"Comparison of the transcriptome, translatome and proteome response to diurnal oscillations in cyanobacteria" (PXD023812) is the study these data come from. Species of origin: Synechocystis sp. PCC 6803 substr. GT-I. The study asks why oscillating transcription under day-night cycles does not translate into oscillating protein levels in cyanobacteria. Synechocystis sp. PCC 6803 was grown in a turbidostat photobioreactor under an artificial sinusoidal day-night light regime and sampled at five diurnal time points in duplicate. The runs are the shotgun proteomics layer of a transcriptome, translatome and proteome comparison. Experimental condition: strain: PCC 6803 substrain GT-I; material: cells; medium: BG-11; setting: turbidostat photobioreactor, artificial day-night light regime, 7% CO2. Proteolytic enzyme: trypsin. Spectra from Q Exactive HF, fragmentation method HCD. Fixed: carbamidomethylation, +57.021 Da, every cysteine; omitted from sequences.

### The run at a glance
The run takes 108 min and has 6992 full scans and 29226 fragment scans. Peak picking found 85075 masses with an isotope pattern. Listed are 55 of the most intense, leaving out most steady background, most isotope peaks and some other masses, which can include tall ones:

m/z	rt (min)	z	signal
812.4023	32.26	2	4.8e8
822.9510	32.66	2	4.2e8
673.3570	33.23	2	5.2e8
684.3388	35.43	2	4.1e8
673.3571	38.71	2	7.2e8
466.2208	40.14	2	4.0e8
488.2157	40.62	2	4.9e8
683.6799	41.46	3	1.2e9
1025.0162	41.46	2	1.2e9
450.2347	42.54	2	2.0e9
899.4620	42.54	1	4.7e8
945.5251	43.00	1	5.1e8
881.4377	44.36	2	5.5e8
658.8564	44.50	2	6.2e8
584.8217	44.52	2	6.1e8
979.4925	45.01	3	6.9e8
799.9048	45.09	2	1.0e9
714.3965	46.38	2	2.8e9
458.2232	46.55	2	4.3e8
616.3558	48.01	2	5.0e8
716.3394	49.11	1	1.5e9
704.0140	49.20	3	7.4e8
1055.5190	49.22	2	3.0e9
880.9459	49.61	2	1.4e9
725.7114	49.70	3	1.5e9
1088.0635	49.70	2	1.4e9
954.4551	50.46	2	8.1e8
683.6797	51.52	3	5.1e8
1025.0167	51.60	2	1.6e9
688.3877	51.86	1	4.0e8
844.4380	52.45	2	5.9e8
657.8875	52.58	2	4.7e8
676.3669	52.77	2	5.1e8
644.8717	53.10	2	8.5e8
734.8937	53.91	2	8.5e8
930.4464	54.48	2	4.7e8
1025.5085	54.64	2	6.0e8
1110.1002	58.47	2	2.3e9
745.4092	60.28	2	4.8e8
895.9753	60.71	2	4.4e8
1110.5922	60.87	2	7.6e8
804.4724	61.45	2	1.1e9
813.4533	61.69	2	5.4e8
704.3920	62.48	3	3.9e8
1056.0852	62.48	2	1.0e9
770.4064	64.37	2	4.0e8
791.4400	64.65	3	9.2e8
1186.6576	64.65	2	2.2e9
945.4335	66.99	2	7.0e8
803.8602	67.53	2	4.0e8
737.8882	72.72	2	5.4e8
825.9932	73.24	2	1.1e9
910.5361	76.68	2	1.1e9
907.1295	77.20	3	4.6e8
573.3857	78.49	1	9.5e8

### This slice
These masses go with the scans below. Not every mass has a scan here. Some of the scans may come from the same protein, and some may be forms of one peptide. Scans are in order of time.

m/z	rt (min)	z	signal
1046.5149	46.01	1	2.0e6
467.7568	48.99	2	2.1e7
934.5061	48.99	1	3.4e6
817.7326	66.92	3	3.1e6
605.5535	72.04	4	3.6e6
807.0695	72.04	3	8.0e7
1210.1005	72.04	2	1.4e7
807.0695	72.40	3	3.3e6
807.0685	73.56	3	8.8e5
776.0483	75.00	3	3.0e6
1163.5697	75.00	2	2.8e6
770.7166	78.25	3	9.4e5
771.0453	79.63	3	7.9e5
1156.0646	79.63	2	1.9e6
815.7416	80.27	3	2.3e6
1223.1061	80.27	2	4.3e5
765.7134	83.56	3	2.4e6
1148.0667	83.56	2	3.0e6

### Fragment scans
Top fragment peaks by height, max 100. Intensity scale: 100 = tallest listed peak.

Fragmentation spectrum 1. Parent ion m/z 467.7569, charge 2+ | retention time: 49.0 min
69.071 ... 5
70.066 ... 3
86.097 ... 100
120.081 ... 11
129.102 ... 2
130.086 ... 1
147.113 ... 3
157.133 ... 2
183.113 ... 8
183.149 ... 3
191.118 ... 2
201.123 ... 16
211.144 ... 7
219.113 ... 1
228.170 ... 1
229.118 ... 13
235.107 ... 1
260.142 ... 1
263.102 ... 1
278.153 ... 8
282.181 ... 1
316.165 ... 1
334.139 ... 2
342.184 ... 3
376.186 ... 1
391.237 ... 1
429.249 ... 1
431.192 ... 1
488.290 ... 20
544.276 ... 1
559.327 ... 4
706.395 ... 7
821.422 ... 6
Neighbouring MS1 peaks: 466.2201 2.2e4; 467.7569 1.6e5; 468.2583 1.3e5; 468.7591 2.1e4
What each peak is:
147.113,y1
278.153,y2
391.237,y3
488.290,y4
559.327,y5
706.395,y6
821.422,y7
229.118,b2
376.186,b3
544.276,b5
129.102,y1-18
130.086,y1-17
260.142,y2-18
201.123,a2
183.149,internal-PL-28
191.118,internal-FA-28
211.144,internal-PL
219.113,internal-FA
235.107,internal-DF-28
263.102,internal-DF
282.181,internal-APL
316.165,internal-FAP
334.139,internal-DFA
342.184,internal-PLM
429.249,internal-FAPL
431.192,internal-DFAP
70.066,Imm-P
86.097,Imm-L/I
120.081,Imm-F
Likeliest peptide: IDFAPLMK (99%)

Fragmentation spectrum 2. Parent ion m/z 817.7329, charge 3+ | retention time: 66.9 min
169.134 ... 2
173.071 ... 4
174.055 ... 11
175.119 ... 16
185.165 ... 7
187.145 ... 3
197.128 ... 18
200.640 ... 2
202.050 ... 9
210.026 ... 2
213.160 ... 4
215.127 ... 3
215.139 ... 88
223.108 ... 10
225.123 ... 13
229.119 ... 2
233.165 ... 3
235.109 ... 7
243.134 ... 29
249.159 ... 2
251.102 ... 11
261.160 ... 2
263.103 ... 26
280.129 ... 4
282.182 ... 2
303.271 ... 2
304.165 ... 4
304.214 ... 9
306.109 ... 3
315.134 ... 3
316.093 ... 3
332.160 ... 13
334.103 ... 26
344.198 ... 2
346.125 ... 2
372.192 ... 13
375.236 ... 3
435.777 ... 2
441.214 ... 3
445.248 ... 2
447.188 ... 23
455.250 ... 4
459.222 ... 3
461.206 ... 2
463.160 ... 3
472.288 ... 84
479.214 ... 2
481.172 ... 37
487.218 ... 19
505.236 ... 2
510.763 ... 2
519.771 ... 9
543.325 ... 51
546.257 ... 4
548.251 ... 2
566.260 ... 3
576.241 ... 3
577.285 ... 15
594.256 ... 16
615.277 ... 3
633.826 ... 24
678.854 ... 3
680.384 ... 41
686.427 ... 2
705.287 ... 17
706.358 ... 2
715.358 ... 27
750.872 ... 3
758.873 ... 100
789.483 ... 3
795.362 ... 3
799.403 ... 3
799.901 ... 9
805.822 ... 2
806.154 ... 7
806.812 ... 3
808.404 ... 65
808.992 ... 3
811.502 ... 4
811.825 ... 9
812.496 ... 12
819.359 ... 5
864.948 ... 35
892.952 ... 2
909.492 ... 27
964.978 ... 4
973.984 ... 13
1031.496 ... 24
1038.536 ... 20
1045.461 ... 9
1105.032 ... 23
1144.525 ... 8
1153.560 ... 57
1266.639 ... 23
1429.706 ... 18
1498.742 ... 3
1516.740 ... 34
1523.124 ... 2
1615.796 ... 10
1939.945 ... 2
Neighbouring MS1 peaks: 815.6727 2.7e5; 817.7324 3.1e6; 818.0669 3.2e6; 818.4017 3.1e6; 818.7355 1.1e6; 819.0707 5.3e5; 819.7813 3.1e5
What each peak is:
175.119,y1
375.236,y3
472.288,y4
543.325,y5
680.384,y6
909.492,y8
455.250,y8^2+
1038.536,y9
519.771,y9^2+
1153.560,y10
577.285,y10^2+
1266.639,y11
633.826,y11^2+
1429.706,y12
715.358,y12^2+
1516.740,y13
758.873,y13^2+
1615.796,y14
808.404,y14^2+
864.948,y15^2+
973.984,y16^2+
1031.496,y17^2+
1105.032,y18^2+
243.134,b2
510.763,y9-18^2+
706.358,y12-18^2+
1498.742,y13-18
799.403,y14-18^2+
799.901,y14-17^2+
964.978,y16-18^2+
225.123,b2-18
372.192,b3-18
487.218,b4-18
705.287,b5-18
215.139,a2
185.165,internal-LV-28
213.160,internal-LV
223.108,internal-SY-28
229.119,internal-ID
233.165,internal-LF-28
235.109,internal-FD-28
251.102,internal-SY
261.160,internal-LF
263.103,internal-FD
304.165,internal-W[Dioxidation]L-28
306.109,internal-DW[Dioxidation]-28
332.160,internal-W[Dioxidation]L
334.103,internal-DW[Dioxidation]
346.125,internal-DET
447.188,internal-DW[Dioxidation]L
479.214,internal-SYID
481.172,internal-FDW[Dioxidation]
546.257,internal-DW[Dioxidation]LV
594.256,internal-LFDW[Dioxidation]
Likeliest peptide: ELFDW[Dioxidation]LVSYIDETQHAPSIR (90%)

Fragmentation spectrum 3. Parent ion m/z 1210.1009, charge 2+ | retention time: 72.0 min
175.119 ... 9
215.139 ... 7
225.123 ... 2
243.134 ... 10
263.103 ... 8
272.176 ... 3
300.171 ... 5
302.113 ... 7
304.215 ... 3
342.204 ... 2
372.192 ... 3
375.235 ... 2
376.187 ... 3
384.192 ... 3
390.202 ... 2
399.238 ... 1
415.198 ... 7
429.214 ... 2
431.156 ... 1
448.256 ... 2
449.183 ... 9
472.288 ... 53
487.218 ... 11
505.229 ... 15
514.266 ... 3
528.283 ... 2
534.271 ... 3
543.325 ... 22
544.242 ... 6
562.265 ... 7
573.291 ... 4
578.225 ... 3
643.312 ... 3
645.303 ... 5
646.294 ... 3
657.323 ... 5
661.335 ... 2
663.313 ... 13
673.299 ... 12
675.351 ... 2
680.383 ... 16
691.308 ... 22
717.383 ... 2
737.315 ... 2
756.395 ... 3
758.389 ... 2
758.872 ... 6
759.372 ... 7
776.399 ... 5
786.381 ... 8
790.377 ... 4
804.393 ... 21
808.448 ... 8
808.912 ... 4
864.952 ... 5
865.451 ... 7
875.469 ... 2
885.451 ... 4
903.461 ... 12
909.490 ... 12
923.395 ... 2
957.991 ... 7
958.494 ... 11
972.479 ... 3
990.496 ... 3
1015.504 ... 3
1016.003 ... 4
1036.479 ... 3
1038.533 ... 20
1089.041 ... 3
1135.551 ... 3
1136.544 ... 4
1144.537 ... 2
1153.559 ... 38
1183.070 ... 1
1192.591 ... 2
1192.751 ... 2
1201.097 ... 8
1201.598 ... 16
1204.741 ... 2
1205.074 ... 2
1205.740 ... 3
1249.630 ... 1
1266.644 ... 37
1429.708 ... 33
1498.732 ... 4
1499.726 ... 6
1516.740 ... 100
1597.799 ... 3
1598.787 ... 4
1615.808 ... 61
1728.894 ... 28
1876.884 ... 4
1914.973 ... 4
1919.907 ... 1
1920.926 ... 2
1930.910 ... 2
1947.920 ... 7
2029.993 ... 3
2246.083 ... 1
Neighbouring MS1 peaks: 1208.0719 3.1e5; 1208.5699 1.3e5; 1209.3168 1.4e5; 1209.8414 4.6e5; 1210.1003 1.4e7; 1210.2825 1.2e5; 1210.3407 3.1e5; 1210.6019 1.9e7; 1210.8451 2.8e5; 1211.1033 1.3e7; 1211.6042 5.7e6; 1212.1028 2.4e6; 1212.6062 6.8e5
Compared with scan 2, this peptide measures about 31.99 Da lighter. The peaks in common include that scan's y6, y8, y9, y12, y13, y13^2+, y14 and y15^2+. Shifted by that mass, divided by the ion's charge: scan 2's y16^2+ to 957.991, y17^2+ to 1015.504, y18^2+ to 1089.041.
What each peak is:
175.119,y1
375.235,y3
472.288,y4
543.325,y5
680.383,y6
808.448,y7
909.490,y8
1038.533,y9
1429.708,y12
1516.740,y13
758.872,y13^2+
1615.808,y14
1728.894,y15
864.952,y15^2+
1914.973,y16
957.991,y16^2+
2029.993,y17
1015.504,y17^2+
1089.041,y18^2+
243.134,b2
390.202,b3
505.229,b4
691.308,b5
804.393,b6
903.461,b7
990.496,b8
1153.559,b9
1266.644,b10
1876.884,b15
1947.920,b16
1498.732,y13-18
1499.726,y13-17
1597.799,y14-18
1598.787,y14-17
225.123,b2-18
372.192,b3-18
487.218,b4-18
673.299,b5-18
786.381,b6-18
885.451,b7-18
972.479,b8-18
1135.551,b9-18
215.139,a2
663.313,a5
776.399,a6
875.469,a7
1919.907,a16
1201.097,parent-18^2+
1201.598,parent-17^2+
263.103,internal-FD
272.176,internal-WL-28
300.171,internal-WL
302.113,internal-DW
376.187,internal-LFD
399.238,internal-WLV
415.198,internal-DWL
449.183,internal-FDW
514.266,internal-DWLV
562.265,internal-LFDW
759.372,y13^2+ isotope
865.451,y15^2+ isotope
958.494,y16^2+ isotope
1016.003,y17^2+ isotope
1920.926,a16 isotope
Likeliest peptide: ELFDWLVSYIDETQHAPSIR (99%)

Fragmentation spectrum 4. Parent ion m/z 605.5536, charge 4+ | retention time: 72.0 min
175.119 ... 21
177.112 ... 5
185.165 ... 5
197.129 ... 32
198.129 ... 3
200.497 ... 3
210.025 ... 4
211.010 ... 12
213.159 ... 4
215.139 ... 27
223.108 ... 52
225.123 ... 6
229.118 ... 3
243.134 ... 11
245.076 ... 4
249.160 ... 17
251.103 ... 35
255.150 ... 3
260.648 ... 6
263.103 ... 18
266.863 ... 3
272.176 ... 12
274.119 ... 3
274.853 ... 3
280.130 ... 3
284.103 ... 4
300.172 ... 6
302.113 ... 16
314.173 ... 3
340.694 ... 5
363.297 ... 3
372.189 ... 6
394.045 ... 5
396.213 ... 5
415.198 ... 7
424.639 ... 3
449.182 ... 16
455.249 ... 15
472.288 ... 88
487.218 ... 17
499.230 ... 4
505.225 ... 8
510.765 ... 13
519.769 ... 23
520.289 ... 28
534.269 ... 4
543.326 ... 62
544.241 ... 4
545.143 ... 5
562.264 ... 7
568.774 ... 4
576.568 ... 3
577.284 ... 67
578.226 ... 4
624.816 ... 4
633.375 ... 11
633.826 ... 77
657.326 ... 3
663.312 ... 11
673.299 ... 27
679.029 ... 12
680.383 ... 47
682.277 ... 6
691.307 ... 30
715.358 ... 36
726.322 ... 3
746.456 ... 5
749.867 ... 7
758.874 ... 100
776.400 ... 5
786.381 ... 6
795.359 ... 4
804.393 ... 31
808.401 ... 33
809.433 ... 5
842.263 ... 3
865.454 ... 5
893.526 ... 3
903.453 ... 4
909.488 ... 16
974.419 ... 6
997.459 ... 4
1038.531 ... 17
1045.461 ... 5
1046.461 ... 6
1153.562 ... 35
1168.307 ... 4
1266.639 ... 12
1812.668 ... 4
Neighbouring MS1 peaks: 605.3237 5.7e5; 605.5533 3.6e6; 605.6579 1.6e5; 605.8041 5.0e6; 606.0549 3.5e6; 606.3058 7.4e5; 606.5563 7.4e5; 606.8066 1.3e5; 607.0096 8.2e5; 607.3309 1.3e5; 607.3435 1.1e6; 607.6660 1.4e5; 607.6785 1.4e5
The same neutral mass as scan 3, at another charge and at about the same time. Shared peaks include scan 3's b10, y1, y4, y5, y6, y8, y9 and y13^2+.
What each peak is:
175.119,y1
472.288,y4
543.326,y5
680.383,y6
340.694,y6^2+
909.488,y8
455.249,y8^2+
1038.531,y9
519.769,y9^2+
577.284,y10^2+
633.826,y11^2+
715.358,y12^2+
758.874,y13^2+
808.401,y14^2+
243.134,b2
505.225,b4
691.307,b5
804.393,b6
903.453,b7
1153.562,b9
1266.639,b10
396.213,y7-17^2+
510.765,y9-18^2+
568.774,y10-17^2+
624.816,y11-18^2+
749.867,y13-18^2+
225.123,b2-18
372.189,b3-18
487.218,b4-18
673.299,b5-18
786.381,b6-18
215.139,a2
663.312,a5
776.400,a6
185.165,internal-LV-28
213.159,internal-LV
223.108,internal-SY-28
229.118,internal-ID
245.076,internal-DE
251.103,internal-SY
263.103,internal-FD
272.176,internal-WL-28
274.119,internal-DW-28
300.172,internal-WL
302.113,internal-DW
415.198,internal-DWL
449.182,internal-FDW
562.264,internal-LFDW
Likeliest peptide: ELFDWLVSYIDETQHAPSIR (99%)

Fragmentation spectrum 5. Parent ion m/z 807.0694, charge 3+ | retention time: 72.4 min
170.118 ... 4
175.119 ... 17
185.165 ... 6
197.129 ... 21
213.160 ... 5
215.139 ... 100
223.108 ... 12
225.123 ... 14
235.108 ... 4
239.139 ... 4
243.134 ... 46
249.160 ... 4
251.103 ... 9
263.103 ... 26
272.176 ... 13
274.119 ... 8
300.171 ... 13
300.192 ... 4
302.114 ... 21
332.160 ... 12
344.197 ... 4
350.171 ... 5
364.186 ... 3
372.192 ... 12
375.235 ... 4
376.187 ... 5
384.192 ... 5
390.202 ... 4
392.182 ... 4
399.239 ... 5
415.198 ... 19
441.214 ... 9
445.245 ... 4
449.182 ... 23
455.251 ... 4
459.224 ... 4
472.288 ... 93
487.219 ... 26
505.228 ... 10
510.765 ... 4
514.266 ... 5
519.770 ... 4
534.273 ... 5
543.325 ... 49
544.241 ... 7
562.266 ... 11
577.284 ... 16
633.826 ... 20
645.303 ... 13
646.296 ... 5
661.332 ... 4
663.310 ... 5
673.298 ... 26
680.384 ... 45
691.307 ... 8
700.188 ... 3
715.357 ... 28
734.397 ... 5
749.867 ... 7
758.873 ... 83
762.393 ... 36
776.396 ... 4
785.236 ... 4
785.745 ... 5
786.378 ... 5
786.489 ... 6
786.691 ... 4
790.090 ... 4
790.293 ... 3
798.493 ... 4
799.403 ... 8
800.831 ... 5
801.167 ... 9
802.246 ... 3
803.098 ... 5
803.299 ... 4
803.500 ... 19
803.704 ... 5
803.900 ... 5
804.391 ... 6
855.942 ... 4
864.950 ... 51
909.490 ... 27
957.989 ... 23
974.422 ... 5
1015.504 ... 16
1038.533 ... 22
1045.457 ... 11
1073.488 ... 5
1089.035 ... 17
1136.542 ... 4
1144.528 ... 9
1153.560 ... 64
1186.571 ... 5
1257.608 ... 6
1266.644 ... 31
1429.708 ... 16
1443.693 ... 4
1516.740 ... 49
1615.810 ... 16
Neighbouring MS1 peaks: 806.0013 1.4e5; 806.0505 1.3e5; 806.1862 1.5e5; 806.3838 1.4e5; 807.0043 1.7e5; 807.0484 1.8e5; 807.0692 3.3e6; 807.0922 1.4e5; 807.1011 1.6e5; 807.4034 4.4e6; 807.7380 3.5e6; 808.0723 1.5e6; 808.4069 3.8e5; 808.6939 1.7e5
Same neutral mass as scan 3, in a different charge state and at about the same time. The peaks in common include that scan's y12, y13, y13^2+, y14, y15^2+, y16^2+, y17^2+ and y18^2+.
What each peak is:
175.119,y1
375.235,y3
472.288,y4
543.325,y5
680.384,y6
909.490,y8
455.251,y8^2+
1038.533,y9
519.770,y9^2+
577.284,y10^2+
633.826,y11^2+
1429.708,y12
715.357,y12^2+
1516.740,y13
758.873,y13^2+
1615.810,y14
864.950,y15^2+
957.989,y16^2+
1015.504,y17^2+
1089.035,y18^2+
243.134,b2
390.202,b3
505.228,b4
691.307,b5
804.391,b6
1153.560,b9
1266.644,b10
510.765,y9-18^2+
1136.542,y10-17
749.867,y13-18^2+
799.403,y14-18^2+
855.942,y15-18^2+
225.123,b2-18
372.192,b3-18
487.219,b4-18
673.298,b5-18
786.378,b6-18
215.139,a2
663.310,a5
776.396,a6
185.165,internal-LV-28
213.160,internal-LV
223.108,internal-SY-28
235.108,internal-FD-28
251.103,internal-SY
263.103,internal-FD
272.176,internal-WL-28
274.119,internal-DW-28
300.171,internal-WL
300.192,internal-LVS
302.114,internal-DW
332.160,internal-VSY-18
350.171,internal-VSY
364.186,internal-SYI
376.187,internal-LFD
392.182,internal-YID
399.239,internal-WLV
415.198,internal-DWL
449.182,internal-FDW
514.266,internal-DWLV
562.266,internal-LFDW
Likeliest peptide: ELFDWLVSYIDETQHAPSIR (99%)

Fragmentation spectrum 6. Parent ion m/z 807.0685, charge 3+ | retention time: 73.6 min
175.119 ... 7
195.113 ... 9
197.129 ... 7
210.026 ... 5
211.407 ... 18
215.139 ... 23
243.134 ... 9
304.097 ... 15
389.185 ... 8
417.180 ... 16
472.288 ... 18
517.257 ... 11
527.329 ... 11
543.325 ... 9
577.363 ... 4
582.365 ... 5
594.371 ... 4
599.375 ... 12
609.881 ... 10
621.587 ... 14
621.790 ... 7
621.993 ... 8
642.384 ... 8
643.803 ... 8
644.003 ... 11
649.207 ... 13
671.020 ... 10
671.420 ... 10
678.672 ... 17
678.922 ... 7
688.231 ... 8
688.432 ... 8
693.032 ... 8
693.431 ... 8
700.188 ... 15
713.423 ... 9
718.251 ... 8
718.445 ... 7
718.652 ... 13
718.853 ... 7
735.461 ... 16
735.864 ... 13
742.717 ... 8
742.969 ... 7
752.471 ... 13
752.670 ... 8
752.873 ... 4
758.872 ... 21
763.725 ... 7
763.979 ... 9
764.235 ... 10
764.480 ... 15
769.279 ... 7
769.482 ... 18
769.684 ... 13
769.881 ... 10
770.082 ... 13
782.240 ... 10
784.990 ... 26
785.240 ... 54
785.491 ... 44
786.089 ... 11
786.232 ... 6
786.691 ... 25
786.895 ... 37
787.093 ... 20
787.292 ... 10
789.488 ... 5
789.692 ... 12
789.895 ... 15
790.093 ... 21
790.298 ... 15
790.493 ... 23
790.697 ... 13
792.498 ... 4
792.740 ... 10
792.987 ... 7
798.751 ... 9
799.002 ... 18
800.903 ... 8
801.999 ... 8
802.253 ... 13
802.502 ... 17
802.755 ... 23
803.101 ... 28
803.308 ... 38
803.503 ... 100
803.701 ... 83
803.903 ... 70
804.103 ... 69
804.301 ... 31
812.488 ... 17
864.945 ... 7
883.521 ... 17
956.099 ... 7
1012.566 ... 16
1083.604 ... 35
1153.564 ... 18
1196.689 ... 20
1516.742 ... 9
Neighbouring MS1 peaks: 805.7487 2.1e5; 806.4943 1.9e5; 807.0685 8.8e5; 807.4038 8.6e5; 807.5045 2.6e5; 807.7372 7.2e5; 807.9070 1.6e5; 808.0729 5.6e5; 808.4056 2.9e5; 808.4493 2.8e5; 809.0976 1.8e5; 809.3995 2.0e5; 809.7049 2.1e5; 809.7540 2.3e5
Same neutral mass as scan 4, at another charge, but 2 min later. The peaks in common include scan 4's b2, b9, y1, y4, y5 and y13^2+.
What each peak is:
175.119,y1
472.288,y4
543.325,y5
1516.742,y13
758.872,y13^2+
864.945,y15^2+
243.134,b2
1153.564,b9
215.139,a2
Likeliest peptide: ELFDWLVSYIDETQHAPSIR (90%)

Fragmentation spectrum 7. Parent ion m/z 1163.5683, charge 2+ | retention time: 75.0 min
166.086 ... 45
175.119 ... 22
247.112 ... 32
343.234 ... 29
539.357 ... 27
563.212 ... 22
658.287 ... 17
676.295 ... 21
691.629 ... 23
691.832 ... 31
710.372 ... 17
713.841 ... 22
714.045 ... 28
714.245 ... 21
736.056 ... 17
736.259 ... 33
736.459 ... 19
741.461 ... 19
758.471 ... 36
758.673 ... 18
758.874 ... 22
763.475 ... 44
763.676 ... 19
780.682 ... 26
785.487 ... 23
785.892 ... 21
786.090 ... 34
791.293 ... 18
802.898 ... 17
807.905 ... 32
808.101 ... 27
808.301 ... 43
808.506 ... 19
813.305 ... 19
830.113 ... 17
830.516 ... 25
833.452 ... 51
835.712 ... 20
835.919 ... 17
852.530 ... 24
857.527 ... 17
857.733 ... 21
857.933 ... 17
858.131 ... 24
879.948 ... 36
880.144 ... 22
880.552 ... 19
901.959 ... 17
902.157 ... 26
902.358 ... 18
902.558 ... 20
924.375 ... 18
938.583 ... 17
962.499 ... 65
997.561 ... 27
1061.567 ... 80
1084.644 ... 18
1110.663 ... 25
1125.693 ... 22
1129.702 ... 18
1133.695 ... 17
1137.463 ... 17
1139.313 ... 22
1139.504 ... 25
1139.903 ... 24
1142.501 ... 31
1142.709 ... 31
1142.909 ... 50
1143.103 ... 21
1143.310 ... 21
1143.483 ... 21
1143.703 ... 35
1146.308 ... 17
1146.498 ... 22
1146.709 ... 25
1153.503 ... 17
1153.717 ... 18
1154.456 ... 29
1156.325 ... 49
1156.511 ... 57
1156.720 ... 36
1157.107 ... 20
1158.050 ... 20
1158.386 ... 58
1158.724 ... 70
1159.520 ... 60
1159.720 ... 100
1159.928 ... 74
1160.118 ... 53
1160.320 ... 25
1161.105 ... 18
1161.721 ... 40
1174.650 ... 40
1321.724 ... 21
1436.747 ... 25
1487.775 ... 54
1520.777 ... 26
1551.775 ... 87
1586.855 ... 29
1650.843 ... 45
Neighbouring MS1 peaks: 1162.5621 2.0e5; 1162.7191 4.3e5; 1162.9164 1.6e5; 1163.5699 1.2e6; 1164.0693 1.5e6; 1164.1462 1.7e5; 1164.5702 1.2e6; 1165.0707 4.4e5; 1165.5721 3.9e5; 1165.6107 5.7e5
What each peak is:
175.119,y1
833.452,y7
962.499,y8
1061.567,y9
1174.650,y10
1321.724,y11
1436.747,y12
1551.775,y13
1650.843,y14
247.112,b2
563.212,b5
676.295,b6
1487.775,y13-64
658.287,b6-18
Likeliest peptide: VM[Oxidation]SNDLVDDFIVEGDM[Oxidation]LILR (99%)

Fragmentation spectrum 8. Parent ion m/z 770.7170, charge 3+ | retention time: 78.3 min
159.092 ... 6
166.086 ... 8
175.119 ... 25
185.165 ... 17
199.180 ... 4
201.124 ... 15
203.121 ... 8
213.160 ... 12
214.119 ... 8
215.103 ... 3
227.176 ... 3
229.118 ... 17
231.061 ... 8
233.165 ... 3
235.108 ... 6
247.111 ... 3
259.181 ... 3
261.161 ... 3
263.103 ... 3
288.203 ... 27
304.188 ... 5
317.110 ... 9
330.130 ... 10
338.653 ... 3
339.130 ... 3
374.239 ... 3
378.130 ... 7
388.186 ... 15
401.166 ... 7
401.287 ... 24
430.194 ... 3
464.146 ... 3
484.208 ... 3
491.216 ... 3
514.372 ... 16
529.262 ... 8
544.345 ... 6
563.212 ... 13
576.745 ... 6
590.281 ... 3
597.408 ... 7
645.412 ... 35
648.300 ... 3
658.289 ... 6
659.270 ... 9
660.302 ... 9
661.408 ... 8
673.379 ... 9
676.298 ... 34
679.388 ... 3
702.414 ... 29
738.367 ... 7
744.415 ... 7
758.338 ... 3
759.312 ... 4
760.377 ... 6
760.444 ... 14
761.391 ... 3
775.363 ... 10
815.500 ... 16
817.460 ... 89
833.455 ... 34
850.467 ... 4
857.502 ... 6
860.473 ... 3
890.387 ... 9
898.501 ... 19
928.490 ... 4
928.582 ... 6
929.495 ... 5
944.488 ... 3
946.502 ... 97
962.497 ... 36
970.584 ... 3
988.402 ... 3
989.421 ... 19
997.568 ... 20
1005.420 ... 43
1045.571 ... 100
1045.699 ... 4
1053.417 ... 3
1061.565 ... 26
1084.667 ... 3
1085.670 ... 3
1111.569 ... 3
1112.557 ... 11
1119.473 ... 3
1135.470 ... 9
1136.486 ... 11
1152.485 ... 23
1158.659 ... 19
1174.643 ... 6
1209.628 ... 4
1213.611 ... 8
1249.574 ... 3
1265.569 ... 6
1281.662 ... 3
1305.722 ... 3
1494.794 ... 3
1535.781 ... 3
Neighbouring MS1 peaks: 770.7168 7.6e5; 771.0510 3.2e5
Against scan 7, the neutral mass is about 15.99 Da lighter. Recurring here: that scan's b2, b5, b6 and y1. Shifted by that mass: that scan's y7 to 817.460, y8 to 946.502, y9 to 1045.571, y10 to 1158.659, y11 to 1305.722.
What each peak is:
175.119,y1
288.203,y2
401.287,y3
514.372,y4
645.412,y5
760.444,y6
817.460,y7
946.502,y8
1045.571,y9
1158.659,y10
1305.722,y11
1535.781,y13
247.111,b2
563.212,b5
676.298,b6
775.363,b7
890.387,b8
1005.420,b9
1152.485,b10
1265.569,b11
928.490,y8-18
658.289,b6-18
659.270,b6-17
758.338,b7-17
988.402,b9-17
1135.470,b10-17
648.300,a6
185.165,internal-LV-28
199.180,internal-LI-28
201.124,internal-DL-28
213.160,internal-LV
215.103,internal-VD
227.176,internal-LI
229.118,internal-DL
231.061,internal-DD
233.165,internal-FI-28
235.108,internal-DF-28
261.161,internal-FI
263.103,internal-DF
317.110,internal-SND
330.130,internal-VDD
378.130,internal-DDF
401.166,internal-VEGD
430.194,internal-SNDL
464.146,internal-M[Oxidation]SND
491.216,internal-DDFI
Likeliest peptide: VM[Oxidation]SNDLVDDFIVEGDMLILR (99%)

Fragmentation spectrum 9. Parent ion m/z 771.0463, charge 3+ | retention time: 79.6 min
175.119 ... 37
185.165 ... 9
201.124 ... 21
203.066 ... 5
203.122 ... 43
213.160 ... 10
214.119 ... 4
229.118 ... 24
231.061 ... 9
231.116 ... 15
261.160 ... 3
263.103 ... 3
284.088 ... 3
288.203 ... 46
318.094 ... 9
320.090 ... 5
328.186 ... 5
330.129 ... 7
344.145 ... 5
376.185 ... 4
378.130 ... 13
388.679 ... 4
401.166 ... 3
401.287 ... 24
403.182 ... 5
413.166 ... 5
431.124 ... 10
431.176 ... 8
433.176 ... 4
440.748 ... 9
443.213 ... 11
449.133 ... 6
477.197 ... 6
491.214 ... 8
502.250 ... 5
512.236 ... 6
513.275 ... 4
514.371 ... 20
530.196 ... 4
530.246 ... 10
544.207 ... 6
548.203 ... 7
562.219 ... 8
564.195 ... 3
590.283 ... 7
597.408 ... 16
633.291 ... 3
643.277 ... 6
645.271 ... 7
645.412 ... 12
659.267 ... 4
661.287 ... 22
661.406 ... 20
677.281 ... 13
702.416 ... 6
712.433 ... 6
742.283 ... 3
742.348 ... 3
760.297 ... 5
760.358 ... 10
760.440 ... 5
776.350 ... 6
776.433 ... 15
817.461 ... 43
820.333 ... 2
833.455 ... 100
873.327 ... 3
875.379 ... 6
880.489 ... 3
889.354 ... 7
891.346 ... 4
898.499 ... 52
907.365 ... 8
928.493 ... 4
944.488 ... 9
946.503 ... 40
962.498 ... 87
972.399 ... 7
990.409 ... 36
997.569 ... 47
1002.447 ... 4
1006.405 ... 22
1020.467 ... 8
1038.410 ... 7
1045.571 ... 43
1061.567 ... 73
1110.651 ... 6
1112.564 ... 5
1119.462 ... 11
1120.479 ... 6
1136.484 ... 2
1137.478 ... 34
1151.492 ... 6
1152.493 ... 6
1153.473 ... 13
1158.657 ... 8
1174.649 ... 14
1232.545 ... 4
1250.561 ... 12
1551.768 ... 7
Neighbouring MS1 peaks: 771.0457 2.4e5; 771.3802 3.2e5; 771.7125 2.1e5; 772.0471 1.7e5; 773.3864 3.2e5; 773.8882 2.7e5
Relative to scan 8, this peptide measures about 0.99 Da heavier. The peaks in common include that scan's y1, y2, y3 and y4.
What each peak is:
175.119,y1
288.203,y2
401.287,y3
514.371,y4
661.406,y5
776.433,y6
833.455,y7
962.498,y8
1061.567,y9
1174.649,y10
1551.768,y13
231.116,b2
433.176,b4
548.203,b5
661.287,b6
760.358,b7
875.379,b8
990.409,b9
1137.478,b10
1250.561,b11
597.408,y5-64
712.433,y6-64
898.499,y8-64
944.488,y8-18
997.569,y9-64
1110.651,y10-64
530.196,b5-18
643.277,b6-18
742.348,b7-18
972.399,b9-18
1119.462,b10-18
1232.545,b11-18
203.122,a2
633.291,a6
185.165,internal-LV-28
201.124,internal-DL-28
203.066,internal-SN[Deamidated]
213.160,internal-LV
229.118,internal-DL
231.061,internal-N[Deamidated]D
261.160,internal-FI
263.103,internal-DF
318.094,internal-SN[Deamidated]D
320.090,internal-GDM[Oxidation]
328.186,internal-DLV
330.129,internal-VDD
344.145,internal-N[Deamidated]DL
376.185,internal-DFI
378.130,internal-DDF
401.166,internal-VEGD
431.176,internal-SN[Deamidated]DL
443.213,internal-N[Deamidated]DLV
449.133,internal-MSN[Deamidated]D
477.197,internal-VDDF
491.214,internal-DDFI
Likeliest peptide: VMSN[Deamidated]DLVDDFIVEGDM[Oxidation]LILR (98%)

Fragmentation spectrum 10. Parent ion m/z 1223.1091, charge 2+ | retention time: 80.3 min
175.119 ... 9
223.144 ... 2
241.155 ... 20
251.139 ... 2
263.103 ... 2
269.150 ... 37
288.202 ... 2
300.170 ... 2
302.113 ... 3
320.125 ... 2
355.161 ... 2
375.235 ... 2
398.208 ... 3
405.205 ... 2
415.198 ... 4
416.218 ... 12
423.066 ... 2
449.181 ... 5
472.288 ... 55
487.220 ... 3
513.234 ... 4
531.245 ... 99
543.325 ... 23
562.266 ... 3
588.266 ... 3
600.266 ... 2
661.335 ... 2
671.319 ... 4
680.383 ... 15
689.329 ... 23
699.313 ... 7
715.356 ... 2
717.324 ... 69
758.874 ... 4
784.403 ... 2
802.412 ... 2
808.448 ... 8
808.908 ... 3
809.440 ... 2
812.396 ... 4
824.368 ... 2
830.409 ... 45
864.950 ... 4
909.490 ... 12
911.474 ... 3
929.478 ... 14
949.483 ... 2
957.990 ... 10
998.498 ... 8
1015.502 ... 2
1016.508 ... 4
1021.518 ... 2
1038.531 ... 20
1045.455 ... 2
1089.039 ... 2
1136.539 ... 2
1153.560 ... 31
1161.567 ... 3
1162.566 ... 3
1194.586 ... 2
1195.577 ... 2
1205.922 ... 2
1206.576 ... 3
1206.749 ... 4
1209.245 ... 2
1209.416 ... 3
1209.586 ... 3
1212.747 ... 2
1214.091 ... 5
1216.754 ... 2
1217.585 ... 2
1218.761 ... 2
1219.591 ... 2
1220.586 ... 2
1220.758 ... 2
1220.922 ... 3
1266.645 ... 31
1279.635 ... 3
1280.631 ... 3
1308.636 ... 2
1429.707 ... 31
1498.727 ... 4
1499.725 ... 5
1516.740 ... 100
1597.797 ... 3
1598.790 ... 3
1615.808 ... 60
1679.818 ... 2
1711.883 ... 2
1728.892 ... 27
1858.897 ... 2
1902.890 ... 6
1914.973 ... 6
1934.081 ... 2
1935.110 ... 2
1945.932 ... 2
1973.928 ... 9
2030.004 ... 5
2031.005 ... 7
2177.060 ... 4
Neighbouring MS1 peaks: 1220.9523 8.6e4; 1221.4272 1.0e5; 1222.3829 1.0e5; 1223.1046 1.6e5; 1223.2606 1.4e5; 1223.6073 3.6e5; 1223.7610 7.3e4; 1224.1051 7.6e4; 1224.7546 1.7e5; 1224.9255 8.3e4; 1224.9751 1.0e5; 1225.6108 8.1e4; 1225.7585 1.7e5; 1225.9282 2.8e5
Relative to scan 3, this peptide measures about 26.02 Da heavier. Recurring here: scan 3's y14, y15, y15^2+, y16, y16^2+, y17, y17^2+ and y18^2+. Moved by the same mass: that scan's b2 to 269.150, b3 to 416.218, b4 to 531.245, b5 to 717.324, b6 to 830.409.
What each peak is:
175.119,y1
288.202,y2
375.235,y3
472.288,y4
543.325,y5
680.383,y6
808.448,y7
909.490,y8
1038.531,y9
1153.560,y10
1266.645,y11
1429.707,y12
715.356,y12^2+
1516.740,y13
758.874,y13^2+
1615.808,y14
1728.892,y15
864.950,y15^2+
1914.973,y16
957.990,y16^2+
2030.004,y17
1015.502,y17^2+
2177.060,y18
1089.039,y18^2+
269.150,b2
416.218,b3
531.245,b4
717.324,b5
830.409,b6
929.478,b7
1016.508,b8
1902.890,b15
1973.928,b16
1136.539,y10-17
1498.727,y13-18
1499.725,y13-17
1597.797,y14-18
1598.790,y14-17
949.483,y16-17^2+
251.139,b2-18
398.208,b3-18
513.234,b4-18
699.313,b5-18
812.396,b6-18
911.474,b7-18
998.498,b8-18
1161.567,b9-18
241.155,a2
689.329,a5
802.412,a6
1945.932,a16
263.103,internal-FD
300.170,internal-WL
302.113,internal-DW
415.198,internal-DWL
449.181,internal-FDW
562.266,internal-LFDW
1162.566,b9-18 isotope
2031.005,y17 isotope
Likeliest peptide: [Delta:H(2)C(2)]-ELFDWLVSYIDETQHAPSIR (90%)

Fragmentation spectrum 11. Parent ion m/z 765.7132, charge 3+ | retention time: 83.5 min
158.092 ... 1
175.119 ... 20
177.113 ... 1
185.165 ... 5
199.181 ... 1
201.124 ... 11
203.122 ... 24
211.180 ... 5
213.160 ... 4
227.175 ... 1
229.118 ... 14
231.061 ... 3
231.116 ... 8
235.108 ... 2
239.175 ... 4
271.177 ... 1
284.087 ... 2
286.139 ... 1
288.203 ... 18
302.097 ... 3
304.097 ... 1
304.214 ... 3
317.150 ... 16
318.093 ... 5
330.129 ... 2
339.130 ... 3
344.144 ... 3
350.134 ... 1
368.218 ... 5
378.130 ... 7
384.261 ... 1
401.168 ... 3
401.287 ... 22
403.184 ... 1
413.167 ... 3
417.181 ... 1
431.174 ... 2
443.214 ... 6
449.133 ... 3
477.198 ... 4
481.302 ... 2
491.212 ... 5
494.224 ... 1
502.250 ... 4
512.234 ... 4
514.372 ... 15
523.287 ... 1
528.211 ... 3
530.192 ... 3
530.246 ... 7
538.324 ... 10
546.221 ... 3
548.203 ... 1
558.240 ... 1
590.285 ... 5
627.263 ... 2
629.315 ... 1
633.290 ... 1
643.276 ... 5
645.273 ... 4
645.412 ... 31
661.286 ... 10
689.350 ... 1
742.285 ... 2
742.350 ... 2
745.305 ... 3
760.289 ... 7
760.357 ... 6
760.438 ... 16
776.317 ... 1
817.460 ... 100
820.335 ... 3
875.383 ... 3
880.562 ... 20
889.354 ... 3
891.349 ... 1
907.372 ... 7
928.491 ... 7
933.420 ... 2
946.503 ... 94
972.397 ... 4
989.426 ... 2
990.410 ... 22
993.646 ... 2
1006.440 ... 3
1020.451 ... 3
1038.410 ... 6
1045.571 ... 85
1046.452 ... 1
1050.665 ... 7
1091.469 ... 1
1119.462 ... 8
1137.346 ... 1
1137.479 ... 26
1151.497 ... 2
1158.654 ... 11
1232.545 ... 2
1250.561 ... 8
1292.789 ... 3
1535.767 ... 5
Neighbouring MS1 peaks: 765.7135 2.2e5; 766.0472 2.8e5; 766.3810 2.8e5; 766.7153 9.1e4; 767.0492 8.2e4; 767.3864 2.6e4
Compared with scan 9, the neutral mass is about 16.00 Da lighter. Shared peaks include that scan's b8, b9, b10, b11, y1, y2, y3 and y4. Shifted by that mass: that scan's y5 to 645.412, y6 to 760.438, y7 to 817.460, y8 to 946.503, y9 to 1045.571.
What each peak is:
175.119,y1
288.203,y2
401.287,y3
514.372,y4
645.412,y5
760.438,y6
817.460,y7
946.503,y8
1045.571,y9
523.287,y9^2+
1158.654,y10
1535.767,y13
231.116,b2
548.203,b5
661.286,b6
760.357,b7
875.383,b8
990.410,b9
1137.479,b10
1250.561,b11
158.092,y1-17
271.177,y2-17
384.261,y3-17
928.491,y8-18
530.192,b5-18
643.276,b6-18
742.350,b7-18
972.397,b9-18
1119.462,b10-18
1232.545,b11-18
203.122,a2
633.290,a6
185.165,internal-LV-28
199.181,internal-LI-28
201.124,internal-DL-28
213.160,internal-LV
227.175,internal-LI
229.118,internal-DL
231.061,internal-N[Deamidated]D
284.087,internal-EGD-18
286.139,internal-VEG
302.097,internal-EGD
304.097,internal-GDM
318.093,internal-SN[Deamidated]D
330.129,internal-VDD
344.144,internal-N[Deamidated]DL
378.130,internal-DDF
401.168,internal-VEGD
417.181,internal-GDML
431.174,internal-SN[Deamidated]DL
443.214,internal-N[Deamidated]DLV
449.133,internal-MSN[Deamidated]D
477.198,internal-VDDF
491.212,internal-DDFI
Likeliest peptide: VMSN[Deamidated]DLVDDFIVEGDMLILR (95%)

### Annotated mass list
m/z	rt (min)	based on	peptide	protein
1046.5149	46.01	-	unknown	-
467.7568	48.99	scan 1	IDFAPLMK	lexA
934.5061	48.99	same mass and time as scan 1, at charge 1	IDFAPLMK	lexA
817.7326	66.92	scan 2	ELFDW[Dioxidation]LVSYIDETQHAPSIR	lexA
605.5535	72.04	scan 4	ELFDWLVSYIDETQHAPSIR	lexA
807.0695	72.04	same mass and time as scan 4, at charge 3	ELFDWLVSYIDETQHAPSIR	lexA
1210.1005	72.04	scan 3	ELFDWLVSYIDETQHAPSIR	lexA
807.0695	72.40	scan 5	ELFDWLVSYIDETQHAPSIR	lexA
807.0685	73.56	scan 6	ELFDWLVSYIDETQHAPSIR	lexA
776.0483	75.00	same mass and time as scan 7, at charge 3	VM[Oxidation]SNDLVDDFIVEGDM[Oxidation]LILR	lexA
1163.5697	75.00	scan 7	VM[Oxidation]SNDLVDDFIVEGDM[Oxidation]LILR	lexA
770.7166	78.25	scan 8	VM[Oxidation]SNDLVDDFIVEGDMLILR	lexA
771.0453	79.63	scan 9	VMSN[Deamidated]DLVDDFIVEGDM[Oxidation]LILR	lexA
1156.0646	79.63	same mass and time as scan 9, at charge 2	VMSN[Deamidated]DLVDDFIVEGDM[Oxidation]LILR	lexA
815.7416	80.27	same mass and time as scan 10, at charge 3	[Delta:H(2)C(2)]-ELFDWLVSYIDETQHAPSIR	lexA
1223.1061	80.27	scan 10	[Delta:H(2)C(2)]-ELFDWLVSYIDETQHAPSIR	lexA
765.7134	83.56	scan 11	VMSN[Deamidated]DLVDDFIVEGDMLILR	lexA
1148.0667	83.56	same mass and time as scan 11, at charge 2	VMSN[Deamidated]DLVDDFIVEGDMLILR	lexA

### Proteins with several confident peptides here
- Scans 1, 2, 3, 4, 5, 6, 7, 8, 9, 10 and 11: 3 peptides of Transcription regulator LexA (lexA, P73722). These scans cover residues 10-29, 98-105 and 114-133 of its 203 residues.